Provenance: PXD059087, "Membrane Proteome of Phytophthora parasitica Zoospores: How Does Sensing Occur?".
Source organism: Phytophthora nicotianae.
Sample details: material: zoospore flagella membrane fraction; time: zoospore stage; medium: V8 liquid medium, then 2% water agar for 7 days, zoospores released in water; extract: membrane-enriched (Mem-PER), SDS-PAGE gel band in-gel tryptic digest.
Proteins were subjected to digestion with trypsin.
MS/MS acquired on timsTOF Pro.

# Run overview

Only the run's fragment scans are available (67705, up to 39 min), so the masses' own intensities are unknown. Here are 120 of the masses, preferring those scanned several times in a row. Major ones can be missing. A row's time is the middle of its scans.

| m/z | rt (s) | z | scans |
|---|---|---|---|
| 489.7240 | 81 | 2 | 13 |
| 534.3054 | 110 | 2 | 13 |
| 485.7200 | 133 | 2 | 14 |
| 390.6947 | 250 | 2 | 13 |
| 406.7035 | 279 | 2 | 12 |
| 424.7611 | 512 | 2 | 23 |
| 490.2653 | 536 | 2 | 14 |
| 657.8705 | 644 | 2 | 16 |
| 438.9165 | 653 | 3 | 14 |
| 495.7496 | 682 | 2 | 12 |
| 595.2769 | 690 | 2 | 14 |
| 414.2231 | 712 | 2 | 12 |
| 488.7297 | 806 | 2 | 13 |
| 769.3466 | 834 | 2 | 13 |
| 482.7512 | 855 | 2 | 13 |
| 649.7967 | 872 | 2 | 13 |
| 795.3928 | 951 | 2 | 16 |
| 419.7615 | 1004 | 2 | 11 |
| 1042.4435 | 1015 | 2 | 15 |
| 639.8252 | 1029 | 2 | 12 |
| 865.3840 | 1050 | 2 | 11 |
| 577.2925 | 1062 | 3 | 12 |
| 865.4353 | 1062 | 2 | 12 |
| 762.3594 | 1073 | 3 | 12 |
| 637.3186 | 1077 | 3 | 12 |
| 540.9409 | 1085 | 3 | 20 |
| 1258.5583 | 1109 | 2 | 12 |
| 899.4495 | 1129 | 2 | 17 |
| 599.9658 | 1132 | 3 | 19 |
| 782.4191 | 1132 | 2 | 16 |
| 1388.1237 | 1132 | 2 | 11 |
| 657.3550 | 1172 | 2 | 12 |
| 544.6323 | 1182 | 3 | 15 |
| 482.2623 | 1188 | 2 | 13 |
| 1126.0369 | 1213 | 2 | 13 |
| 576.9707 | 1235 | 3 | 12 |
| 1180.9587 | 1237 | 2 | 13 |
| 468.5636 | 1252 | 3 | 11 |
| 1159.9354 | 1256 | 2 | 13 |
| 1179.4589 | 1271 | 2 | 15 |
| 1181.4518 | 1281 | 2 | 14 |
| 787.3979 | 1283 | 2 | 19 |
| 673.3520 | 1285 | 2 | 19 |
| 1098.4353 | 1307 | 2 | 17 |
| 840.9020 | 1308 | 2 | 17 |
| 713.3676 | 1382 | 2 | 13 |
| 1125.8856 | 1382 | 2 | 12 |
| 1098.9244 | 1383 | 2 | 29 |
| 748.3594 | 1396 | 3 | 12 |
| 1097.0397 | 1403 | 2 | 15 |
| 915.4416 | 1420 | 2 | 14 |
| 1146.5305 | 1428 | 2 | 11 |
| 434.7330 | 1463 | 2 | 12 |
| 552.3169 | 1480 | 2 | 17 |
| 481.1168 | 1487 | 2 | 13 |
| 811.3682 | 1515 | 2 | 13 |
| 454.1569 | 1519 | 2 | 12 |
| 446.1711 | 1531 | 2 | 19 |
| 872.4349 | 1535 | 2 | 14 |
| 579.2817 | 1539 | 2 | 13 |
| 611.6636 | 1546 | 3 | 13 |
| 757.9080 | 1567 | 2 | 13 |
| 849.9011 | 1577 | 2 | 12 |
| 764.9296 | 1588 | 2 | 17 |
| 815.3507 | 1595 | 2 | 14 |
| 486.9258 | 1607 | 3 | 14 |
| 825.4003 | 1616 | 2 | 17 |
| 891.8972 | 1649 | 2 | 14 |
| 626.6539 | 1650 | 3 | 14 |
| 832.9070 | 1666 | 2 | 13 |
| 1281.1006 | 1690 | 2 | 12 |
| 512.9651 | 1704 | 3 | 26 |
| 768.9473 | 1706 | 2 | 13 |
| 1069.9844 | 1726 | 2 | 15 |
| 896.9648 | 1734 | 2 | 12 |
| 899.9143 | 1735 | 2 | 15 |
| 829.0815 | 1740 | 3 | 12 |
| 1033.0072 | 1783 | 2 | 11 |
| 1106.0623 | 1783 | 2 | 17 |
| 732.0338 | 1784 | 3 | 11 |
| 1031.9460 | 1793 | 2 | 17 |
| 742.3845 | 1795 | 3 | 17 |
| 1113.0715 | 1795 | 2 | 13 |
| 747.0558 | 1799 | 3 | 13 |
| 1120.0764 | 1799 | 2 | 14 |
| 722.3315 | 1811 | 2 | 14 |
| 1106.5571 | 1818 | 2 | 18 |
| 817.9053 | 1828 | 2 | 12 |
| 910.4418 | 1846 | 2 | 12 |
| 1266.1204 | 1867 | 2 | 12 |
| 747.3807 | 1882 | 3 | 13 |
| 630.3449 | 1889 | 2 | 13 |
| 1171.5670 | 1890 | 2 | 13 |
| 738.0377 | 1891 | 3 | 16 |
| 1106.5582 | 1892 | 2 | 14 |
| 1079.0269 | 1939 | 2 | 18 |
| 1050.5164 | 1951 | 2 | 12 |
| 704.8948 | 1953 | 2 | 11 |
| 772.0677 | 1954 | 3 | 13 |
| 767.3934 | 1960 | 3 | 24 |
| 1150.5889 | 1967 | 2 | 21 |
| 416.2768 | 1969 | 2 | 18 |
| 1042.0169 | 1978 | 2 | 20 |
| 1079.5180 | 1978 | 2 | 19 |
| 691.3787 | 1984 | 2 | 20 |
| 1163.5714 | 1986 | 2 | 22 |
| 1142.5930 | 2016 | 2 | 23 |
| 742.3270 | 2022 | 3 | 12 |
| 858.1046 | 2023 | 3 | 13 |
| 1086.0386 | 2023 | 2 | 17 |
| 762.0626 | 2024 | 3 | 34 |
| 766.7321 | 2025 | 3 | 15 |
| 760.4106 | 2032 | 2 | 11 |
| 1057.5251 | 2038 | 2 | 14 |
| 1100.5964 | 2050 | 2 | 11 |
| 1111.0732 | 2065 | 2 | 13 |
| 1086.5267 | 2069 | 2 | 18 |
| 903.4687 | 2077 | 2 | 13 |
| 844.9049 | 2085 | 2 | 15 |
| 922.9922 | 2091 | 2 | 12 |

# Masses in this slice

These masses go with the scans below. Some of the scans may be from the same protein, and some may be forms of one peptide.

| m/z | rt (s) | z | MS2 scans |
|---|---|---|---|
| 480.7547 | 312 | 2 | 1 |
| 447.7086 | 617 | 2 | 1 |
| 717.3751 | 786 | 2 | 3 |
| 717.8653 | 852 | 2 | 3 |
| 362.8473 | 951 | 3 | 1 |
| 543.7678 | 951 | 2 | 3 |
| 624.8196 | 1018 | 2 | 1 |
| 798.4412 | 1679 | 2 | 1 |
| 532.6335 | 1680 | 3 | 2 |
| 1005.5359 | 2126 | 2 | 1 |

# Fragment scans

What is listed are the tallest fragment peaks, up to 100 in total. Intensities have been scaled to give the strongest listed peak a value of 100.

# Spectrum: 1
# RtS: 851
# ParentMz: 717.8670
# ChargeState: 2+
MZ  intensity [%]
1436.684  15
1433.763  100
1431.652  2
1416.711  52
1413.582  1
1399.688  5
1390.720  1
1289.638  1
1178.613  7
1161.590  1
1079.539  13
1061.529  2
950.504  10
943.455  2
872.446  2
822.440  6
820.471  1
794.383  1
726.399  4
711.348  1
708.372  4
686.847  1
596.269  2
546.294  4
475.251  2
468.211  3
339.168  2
Fragment assignments: 475.251 is y4, 546.294 is y5, 822.440 is y7, 950.504 is y8, 1079.539 is y9, 1178.613 is y10, 1061.529 is y9-H2O, 1161.590 is y10-NH3, 1289.638 is y11-NH3, 339.168 is b3-NH3, 468.211 is b4-NH3, 596.269 is b5-NH3, 708.372 is b6-H2O, 943.455 is b8-NH3
Best hit: QQVEQIYAQ(deam)QAK (confidence 0.50); alternatively QQVEQIYAQQ(deam)AK (confidence 0.45)
Positional isomers that this scan does not fully resolve.
Protein: Uncharacterized protein (L917_15769, W2KJ48)

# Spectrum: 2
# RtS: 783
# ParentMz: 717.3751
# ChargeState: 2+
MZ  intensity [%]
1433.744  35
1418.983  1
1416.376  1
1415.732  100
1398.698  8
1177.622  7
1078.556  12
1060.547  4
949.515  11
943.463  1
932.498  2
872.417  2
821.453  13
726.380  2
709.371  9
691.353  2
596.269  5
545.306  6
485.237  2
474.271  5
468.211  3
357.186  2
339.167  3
Fragment assignments: 474.271 is y4, 545.306 is y5, 821.453 is y7, 949.515 is y8, 1078.556 is y9, 1177.622 is y10, 485.237 is b4, 726.380 is b6, 1060.547 is y9-H2O, 339.167 is b3-NH3, 468.211 is b4-NH3, 596.269 is b5-NH3, 872.417 is b7-NH3, 943.463 is b8-NH3, 1433.744 is prec
Best hit: QQVEQIYAQQAK (confidence 0.99)
Protein: Uncharacterized protein (L917_15769, W2KJ48)

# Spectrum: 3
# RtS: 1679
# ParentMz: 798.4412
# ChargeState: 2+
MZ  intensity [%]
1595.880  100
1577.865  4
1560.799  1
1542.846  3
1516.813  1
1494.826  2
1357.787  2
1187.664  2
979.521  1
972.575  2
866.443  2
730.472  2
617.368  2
Fragment assignments: 617.368 is y6, 972.575 is y9, 1187.664 is y11, 1357.787 is y13, 1494.826 is y14, 866.443 is b8, 979.521 is b9, 1595.880 is prec
Best hit: THGISQEILSAALQK (confidence 0.90)
Protein: Uncharacterized protein (L917_15769, W2KJ48)

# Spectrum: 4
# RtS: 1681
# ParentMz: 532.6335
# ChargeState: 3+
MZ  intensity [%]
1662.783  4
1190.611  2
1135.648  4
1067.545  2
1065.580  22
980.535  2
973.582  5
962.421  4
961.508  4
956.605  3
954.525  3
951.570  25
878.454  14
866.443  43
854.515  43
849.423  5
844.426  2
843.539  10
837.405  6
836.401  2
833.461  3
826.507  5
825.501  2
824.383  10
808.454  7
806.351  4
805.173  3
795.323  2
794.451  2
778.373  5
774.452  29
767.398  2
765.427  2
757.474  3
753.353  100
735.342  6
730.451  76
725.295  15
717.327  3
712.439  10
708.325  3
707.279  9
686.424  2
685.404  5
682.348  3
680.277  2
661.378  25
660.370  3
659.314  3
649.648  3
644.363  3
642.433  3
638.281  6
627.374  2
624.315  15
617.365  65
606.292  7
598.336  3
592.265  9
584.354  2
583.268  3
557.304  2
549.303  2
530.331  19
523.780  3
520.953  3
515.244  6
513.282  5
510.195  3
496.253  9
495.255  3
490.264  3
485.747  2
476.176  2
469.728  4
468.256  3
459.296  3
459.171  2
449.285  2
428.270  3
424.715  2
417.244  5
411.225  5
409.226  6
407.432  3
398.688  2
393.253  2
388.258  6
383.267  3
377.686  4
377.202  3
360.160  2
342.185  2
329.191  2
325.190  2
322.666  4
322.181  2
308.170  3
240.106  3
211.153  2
Fragment assignments: 388.258 is y3, 459.296 is y4, 530.331 is y5, 617.365 is y6, 730.451 is y7, 843.539 is y8, 409.226 is b4, 496.253 is b5, 624.315 is b6, 753.353 is b7, 866.443 is b8, 490.264 is b9++, 712.439 is y7-H2O, 826.507 is y8-NH3, 735.342 is b7-H2O, 849.423 is b8-NH3, 424.715 is b8-H2O++, 961.508 is b9-H2O, 1190.611 is b12-H2O, 468.256 is a5
Best hit: THGISQEILSAALQK (confidence 0.99)
Protein: Uncharacterized protein (L917_15769, W2KJ48)

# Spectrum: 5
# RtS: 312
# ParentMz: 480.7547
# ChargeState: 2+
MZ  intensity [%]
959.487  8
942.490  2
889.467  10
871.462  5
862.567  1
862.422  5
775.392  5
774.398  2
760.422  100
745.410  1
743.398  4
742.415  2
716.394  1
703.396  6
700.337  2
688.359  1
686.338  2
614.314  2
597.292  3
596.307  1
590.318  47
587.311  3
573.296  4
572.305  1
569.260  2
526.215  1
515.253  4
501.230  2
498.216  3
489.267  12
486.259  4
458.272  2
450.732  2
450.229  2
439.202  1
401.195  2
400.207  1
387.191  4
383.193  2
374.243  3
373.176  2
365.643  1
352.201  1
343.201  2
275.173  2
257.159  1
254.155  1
Fragment assignments: 275.173 is y2, 374.243 is y3, 489.267 is y4, 590.318 is y5, 703.396 is y6, 352.201 is y6++, 760.422 is y7, 889.467 is y8, 686.338 is b7, 572.305 is y5-H2O, 573.296 is y5-NH3, 343.201 is y6-H2O++, 742.415 is y7-H2O, 743.398 is y7-NH3, 871.462 is y8-H2O, 569.260 is b6-H2O, 387.191 is internal GITD
Best hit: AEGITDVQK (confidence 0.99)
Protein: Uncharacterized protein (L917_15769, W2KJ48)

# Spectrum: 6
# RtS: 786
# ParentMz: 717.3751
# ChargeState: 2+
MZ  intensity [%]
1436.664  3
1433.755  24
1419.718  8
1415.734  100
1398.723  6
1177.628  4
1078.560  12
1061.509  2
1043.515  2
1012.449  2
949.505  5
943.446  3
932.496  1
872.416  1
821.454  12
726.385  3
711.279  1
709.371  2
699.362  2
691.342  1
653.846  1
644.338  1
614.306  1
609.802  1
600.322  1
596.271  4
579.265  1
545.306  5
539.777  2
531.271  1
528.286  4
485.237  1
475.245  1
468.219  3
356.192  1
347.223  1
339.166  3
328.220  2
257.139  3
The same precursor as scan 2 and at about the same time. The peaks in common include scan 2's b4, b6, y5, y7, y8, y9 and y10.
Fragment assignments: 545.306 is y5, 821.454 is y7, 949.505 is y8, 1078.560 is y9, 539.777 is y9++, 1177.628 is y10, 356.192 is b3, 485.237 is b4, 726.385 is b6, 528.286 is y5-NH3, 691.342 is y6-NH3, 932.496 is y8-NH3, 1061.509 is y9-NH3, 531.271 is y9-NH3++, 644.338 is y11-H2O++, 339.166 is b3-NH3, 596.271 is b5-NH3, 872.416 is b7-NH3, 943.446 is b8-NH3
Best hit: QQVEQIYAQQAK (confidence 0.99)
Protein: Uncharacterized protein (L917_15769, W2KJ48)

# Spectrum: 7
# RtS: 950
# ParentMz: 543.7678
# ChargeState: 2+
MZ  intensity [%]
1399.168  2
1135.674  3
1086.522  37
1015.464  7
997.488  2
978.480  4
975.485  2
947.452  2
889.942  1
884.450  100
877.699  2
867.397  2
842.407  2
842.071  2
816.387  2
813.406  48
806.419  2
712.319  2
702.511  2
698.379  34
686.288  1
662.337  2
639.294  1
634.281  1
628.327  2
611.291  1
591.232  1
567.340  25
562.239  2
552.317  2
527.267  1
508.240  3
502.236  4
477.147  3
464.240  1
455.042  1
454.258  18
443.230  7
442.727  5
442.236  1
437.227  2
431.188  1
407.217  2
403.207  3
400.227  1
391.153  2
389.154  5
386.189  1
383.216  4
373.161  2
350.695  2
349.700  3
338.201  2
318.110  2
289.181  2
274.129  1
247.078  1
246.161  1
Fragment assignments: 246.161 is y2, 383.216 is y3, 454.258 is y4, 567.340 is y5, 698.379 is y6, 349.700 is y6++, 813.406 is y7, 884.450 is y8, 442.727 is y8++, 1015.464 is y9, 508.240 is y9++, 389.154 is b4, 437.227 is y4-NH3, 867.397 is y8-NH3, 997.488 is y9-H2O, 686.288 is b7-H2O, 1086.522 is prec, 247.078 is internal DM
Best hit: AMADMLAHAR (confidence 0.99)
Protein: Uncharacterized protein (L917_15769, W2KJ48)

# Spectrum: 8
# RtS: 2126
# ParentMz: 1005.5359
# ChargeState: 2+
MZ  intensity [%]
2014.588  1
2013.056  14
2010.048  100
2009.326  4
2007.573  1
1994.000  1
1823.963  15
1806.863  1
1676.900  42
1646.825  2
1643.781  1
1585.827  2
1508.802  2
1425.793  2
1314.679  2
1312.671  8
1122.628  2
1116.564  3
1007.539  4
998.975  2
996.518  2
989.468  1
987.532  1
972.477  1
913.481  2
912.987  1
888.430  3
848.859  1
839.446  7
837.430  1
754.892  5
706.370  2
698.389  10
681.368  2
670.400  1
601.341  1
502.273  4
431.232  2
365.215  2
Fragment assignments: 888.430 is y8, 1116.564 is y10, 1312.671 is y12, 706.370 is y13++, 1508.802 is y14, 754.892 is y14++, 1676.900 is y16, 1823.963 is y17, 431.232 is b4, 502.273 is b5, 698.389 is b7, 1122.628 is b11, 670.400 is a7, 996.518 is prec-H2O++, 2010.048 is prec
Best hit: SVFPAPVPVEVPEDLTADK (confidence 0.90)
Protein: Uncharacterized protein (L917_15769, W2KJ48)

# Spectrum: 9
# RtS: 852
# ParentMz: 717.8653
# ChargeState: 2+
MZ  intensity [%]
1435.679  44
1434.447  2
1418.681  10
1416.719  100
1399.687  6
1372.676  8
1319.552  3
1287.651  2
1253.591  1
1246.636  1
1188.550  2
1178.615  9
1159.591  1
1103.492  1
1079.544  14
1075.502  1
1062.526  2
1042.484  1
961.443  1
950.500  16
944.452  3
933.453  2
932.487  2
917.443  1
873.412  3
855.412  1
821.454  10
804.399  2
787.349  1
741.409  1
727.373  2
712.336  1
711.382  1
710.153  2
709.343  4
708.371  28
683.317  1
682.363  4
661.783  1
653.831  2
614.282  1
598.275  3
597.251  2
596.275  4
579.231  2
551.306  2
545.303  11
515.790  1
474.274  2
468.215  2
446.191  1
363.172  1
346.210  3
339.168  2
Compared with scan 2, this peptide measures about 0.98 Da heavier. The peaks in common include scan 2's y4, y5 and y7. Moved by the same mass: scan 2's b6 to 727.373, y8 to 950.500, y9 to 1079.544, y10 to 1178.615.
Fragment assignments: 346.210 is y3, 474.274 is y4, 545.303 is y5, 708.371 is y6, 821.454 is y7, 950.500 is y8, 1079.544 is y9, 1178.615 is y10, 653.831 is y11++, 614.282 is b5, 727.373 is b6, 1062.526 is y9-NH3, 339.168 is b3-NH3, 468.215 is b4-NH3, 596.275 is b5-H2O, 597.251 is b5-NH3, 873.412 is b7-NH3, 944.452 is b8-NH3
Best hit: QQVEQ(deam)IYAQQAK (confidence 0.99)
Protein: Uncharacterized protein (L917_15769, W2KJ48)

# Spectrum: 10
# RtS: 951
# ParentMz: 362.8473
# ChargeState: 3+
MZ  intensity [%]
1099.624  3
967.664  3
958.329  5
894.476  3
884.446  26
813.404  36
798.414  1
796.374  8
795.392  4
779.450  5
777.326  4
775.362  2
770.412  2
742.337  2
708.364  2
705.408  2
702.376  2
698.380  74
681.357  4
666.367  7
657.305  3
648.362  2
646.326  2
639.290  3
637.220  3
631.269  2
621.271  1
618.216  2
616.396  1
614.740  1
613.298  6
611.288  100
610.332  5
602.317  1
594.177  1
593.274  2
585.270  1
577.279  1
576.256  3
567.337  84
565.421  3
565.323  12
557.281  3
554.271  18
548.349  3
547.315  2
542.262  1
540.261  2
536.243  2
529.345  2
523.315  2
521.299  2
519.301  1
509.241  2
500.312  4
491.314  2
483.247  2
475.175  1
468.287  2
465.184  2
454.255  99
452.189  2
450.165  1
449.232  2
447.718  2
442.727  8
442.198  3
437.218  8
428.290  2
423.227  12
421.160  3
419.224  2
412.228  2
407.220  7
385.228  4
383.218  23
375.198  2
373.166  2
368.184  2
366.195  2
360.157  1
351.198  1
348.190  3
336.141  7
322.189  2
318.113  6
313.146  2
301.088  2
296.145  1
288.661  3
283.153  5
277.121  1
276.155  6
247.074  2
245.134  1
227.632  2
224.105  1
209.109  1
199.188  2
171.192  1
The same neutral mass as scan 7, at another charge and at about the same time. Shared peaks include scan 7's y3, y4, y5, y6, y7, y8 and y8++.
Fragment assignments: 383.218 is y3, 454.255 is y4, 227.632 is y4++, 567.337 is y5, 698.380 is y6, 813.404 is y7, 884.446 is y8, 442.727 is y8++, 366.195 is y3-NH3, 681.357 is y6-NH3, 795.392 is y7-H2O, 796.374 is y7-NH3, 245.134 is internal ML, 247.074 is internal DM, 318.113 is internal MAD, 322.189 is internal LAH
Best hit: AMADMLAHAR (confidence 0.99)
Protein: Uncharacterized protein (L917_15769, W2KJ48)

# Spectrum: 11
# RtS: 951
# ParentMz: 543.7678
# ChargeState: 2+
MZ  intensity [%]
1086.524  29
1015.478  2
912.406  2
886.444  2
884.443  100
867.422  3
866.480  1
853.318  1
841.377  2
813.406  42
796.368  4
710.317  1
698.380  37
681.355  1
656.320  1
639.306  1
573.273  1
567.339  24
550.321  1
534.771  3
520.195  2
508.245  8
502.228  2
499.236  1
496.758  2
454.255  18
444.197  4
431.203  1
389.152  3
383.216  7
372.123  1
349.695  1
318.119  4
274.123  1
The same precursor as scan 7 and at about the same time. Shared peaks include scan 7's y4, y5, y6, y6++, y7, y8, y9 and y9++.
Fragment assignments: 383.216 is y3, 454.255 is y4, 567.339 is y5, 698.380 is y6, 349.695 is y6++, 813.406 is y7, 884.443 is y8, 1015.478 is y9, 508.245 is y9++, 274.123 is b3, 389.152 is b4, 520.195 is b5, 841.377 is b8, 912.406 is b9, 681.355 is y6-NH3, 796.368 is y7-NH3, 867.422 is y8-NH3, 499.236 is y9-H2O++, 1086.524 is prec
Best hit: AMADMLAHAR (confidence 0.99)
Protein: Uncharacterized protein (L917_15769, W2KJ48)

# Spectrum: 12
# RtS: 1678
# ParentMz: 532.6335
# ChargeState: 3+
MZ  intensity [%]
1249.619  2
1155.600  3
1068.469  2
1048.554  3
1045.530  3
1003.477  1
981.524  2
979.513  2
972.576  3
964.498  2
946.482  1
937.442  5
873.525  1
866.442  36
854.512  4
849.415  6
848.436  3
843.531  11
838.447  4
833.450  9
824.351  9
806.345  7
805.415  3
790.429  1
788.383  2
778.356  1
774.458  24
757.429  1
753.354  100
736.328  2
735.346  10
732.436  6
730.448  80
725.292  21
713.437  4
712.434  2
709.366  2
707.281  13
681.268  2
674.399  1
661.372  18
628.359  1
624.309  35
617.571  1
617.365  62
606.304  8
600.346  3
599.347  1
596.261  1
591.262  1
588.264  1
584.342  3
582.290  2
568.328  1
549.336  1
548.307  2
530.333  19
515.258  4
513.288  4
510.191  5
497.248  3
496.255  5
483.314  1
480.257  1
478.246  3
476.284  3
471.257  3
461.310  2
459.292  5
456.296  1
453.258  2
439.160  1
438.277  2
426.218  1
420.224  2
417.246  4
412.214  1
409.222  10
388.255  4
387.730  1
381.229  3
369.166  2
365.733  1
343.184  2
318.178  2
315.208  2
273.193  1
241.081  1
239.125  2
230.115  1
The same precursor as scan 4 and at about the same time. Recurring here: that scan's b7, b8, y3, y4, y5, y6, y7 and y8.
Fragment assignments: 388.255 is y3, 459.292 is y4, 530.333 is y5, 617.365 is y6, 730.448 is y7, 365.733 is y7++, 843.531 is y8, 972.576 is y9, 409.222 is b4, 496.255 is b5, 624.309 is b6, 753.354 is b7, 866.442 is b8, 979.513 is b9, 661.372 is b13++, 599.347 is y6-H2O, 600.346 is y6-NH3, 712.434 is y7-H2O, 478.246 is b5-H2O, 606.304 is b6-H2O, 735.346 is b7-H2O, 736.328 is b7-NH3, 848.436 is b8-H2O, 849.415 is b8-NH3, 1048.554 is b10-H2O, 381.229 is a4, 838.447 is a8, 230.115 is internal SAA
Best hit: THGISQEILSAALQK (confidence 0.99)
Protein: Uncharacterized protein (L917_15769, W2KJ48)
Likely also present: DHADANTVIMLVGNK/3 at m/z 533.27, with 318.178 is y3, 417.246 is y4, 439.160 is b4, 725.292 is b7, 774.458 is y7, 824.351 is b8, 873.525 is y8, 937.442 is b9

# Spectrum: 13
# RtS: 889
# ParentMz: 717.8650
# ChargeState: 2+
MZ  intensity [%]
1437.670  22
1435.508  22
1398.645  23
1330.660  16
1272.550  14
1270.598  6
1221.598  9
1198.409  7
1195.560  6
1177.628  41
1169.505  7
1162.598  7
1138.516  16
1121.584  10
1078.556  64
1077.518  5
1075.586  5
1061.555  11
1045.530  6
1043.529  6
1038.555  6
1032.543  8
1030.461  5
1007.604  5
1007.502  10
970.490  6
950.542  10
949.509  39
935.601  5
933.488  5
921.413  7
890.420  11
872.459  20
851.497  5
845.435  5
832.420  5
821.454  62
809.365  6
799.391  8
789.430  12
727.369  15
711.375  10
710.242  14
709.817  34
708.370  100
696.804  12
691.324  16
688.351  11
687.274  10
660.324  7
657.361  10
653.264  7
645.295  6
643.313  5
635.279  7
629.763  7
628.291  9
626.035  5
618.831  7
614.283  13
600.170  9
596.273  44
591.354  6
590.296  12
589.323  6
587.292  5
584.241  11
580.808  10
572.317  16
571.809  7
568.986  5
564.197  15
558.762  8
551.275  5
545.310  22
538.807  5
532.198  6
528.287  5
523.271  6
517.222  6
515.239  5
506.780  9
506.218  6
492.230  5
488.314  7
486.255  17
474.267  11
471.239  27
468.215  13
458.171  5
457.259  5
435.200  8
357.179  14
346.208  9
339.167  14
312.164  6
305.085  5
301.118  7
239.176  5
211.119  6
The same precursor as scan 9. A modification may sit on another residue here, which would move the fragments between the two sites. Shared peaks include that scan's b5, b6, y3, y4, y5, y6 and y7.
Fragment assignments: 346.208 is y3, 474.267 is y4, 545.310 is y5, 708.370 is y6, 821.454 is y7, 949.509 is y8, 1078.556 is y9, 1177.628 is y10, 589.323 is y10++, 357.179 is b3, 614.283 is b5, 727.369 is b6, 890.420 is b7, 528.287 is y5-NH3, 580.808 is y10-NH3++, 339.167 is b3-H2O, 468.215 is b4-H2O, 596.273 is b5-H2O, 1270.598 is b11-H2O
Best hit: Q(deam)QVEQIYAQQAK (confidence 0.95)
Protein: Uncharacterized protein (L917_15769, W2KJ48)

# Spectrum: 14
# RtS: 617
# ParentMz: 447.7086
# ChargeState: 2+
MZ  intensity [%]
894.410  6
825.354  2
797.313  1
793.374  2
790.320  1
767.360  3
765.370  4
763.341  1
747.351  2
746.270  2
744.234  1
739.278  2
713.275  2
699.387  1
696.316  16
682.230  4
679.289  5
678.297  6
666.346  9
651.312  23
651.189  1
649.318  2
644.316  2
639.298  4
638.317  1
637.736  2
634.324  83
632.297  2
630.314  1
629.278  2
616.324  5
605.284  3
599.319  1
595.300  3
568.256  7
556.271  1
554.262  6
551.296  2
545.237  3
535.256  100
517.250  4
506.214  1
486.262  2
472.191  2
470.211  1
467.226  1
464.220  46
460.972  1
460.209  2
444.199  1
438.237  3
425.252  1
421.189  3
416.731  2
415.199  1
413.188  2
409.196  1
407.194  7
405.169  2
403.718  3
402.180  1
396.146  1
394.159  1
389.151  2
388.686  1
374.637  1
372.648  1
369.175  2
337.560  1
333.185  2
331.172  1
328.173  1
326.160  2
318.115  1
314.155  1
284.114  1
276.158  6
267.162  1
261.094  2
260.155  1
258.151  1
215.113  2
Fragment assignments: 276.158 is y2, 407.194 is y3, 464.220 is y4, 535.256 is y5, 634.324 is y6, 765.370 is y7, 261.094 is b2, 258.151 is y2-H2O, 517.250 is y5-H2O, 616.324 is y6-H2O, 747.351 is y7-H2O, 413.188 is b4-H2O, 470.211 is b5-H2O, 894.410 is prec, 318.115 is internal GME, 389.151 is internal AGME
Best hit: EMVAGMEK (confidence 0.95)
Protein: Uncharacterized protein (L917_15769, W2KJ48)

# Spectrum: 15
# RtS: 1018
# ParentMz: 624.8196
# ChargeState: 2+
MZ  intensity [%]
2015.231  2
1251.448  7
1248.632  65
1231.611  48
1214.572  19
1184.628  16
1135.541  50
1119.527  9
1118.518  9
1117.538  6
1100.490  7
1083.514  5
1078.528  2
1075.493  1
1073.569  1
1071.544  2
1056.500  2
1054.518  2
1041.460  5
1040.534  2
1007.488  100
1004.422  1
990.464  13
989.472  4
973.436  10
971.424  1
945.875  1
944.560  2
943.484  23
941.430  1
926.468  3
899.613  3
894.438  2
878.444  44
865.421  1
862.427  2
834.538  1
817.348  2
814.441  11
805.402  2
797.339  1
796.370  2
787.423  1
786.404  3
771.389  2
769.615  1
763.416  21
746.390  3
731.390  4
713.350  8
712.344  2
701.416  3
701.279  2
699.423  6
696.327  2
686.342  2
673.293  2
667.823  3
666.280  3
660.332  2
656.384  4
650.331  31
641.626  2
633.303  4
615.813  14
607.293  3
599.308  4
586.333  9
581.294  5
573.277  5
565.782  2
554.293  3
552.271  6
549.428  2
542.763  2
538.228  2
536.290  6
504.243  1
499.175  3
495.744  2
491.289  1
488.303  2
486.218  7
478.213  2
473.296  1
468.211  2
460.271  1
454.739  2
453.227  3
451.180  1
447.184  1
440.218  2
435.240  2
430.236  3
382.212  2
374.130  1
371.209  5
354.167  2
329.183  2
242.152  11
Fragment assignments: 435.240 is y3, 536.290 is y4, 650.331 is y5, 763.416 is y6, 382.212 is y6++, 878.444 is y7, 1007.488 is y8, 504.243 is y8++, 1135.541 is y9, 242.152 is b2, 486.218 is b4, 599.308 is b5, 713.350 is b6, 586.333 is y5-CH4SO, 633.303 is y5-NH3, 699.423 is y6-CH4SO, 746.390 is y6-NH3, 814.441 is y7-CH4SO, 943.484 is y8-CH4SO, 989.472 is y8-H2O, 990.464 is y8-NH3, 1071.544 is y9-CH4SO, 1117.538 is y9-H2O, 1118.518 is y9-NH3, 354.167 is b3-NH3, 468.211 is b4-H2O, 581.294 is b5-H2O, 696.327 is b6-NH3, 1056.500 is b9-H2O, 615.813 is prec-H2O++, 1248.632 is prec, 329.183 is internal LNT, 1119.527 is y9-NH3 isotope
Best hit: LQEDLNTIM(ox)R (confidence 0.99)
Protein: Uncharacterized protein (L917_15769, W2KJ48)

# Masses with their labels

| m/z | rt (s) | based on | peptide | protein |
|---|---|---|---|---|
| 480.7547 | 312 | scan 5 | AEGITDVQK | Uncharacterized protein (W2KJ48) |
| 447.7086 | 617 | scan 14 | EMVAGMEK | Uncharacterized protein (W2KJ48) |
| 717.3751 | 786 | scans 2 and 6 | QQVEQIYAQQAK | Uncharacterized protein (W2KJ48) |
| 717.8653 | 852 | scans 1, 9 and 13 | QQVEQ(deam)IYAQQAK | Uncharacterized protein (W2KJ48) |
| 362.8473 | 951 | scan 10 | AMADMLAHAR | Uncharacterized protein (W2KJ48) |
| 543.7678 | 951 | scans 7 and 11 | AMADMLAHAR | Uncharacterized protein (W2KJ48) |
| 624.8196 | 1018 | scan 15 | LQEDLNTIM(ox)R | Uncharacterized protein (W2KJ48) |
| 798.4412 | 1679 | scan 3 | THGISQEILSAALQK | Uncharacterized protein (W2KJ48) |
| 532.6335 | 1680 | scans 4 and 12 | THGISQEILSAALQK | Uncharacterized protein (W2KJ48) |
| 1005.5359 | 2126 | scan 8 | SVFPAPVPVEVPEDLTADK | Uncharacterized protein (W2KJ48) |

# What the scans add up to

- Scans 1, 2, 3, 4, 5, 6, 7, 8, 9, 10, 11, 12, 13, 14 and 15: 7 peptides of Uncharacterized protein (L917_15769, W2KJ48). These scans cover residues 191-219, 226-252, 275-289 and 299-310 of its 322 residues.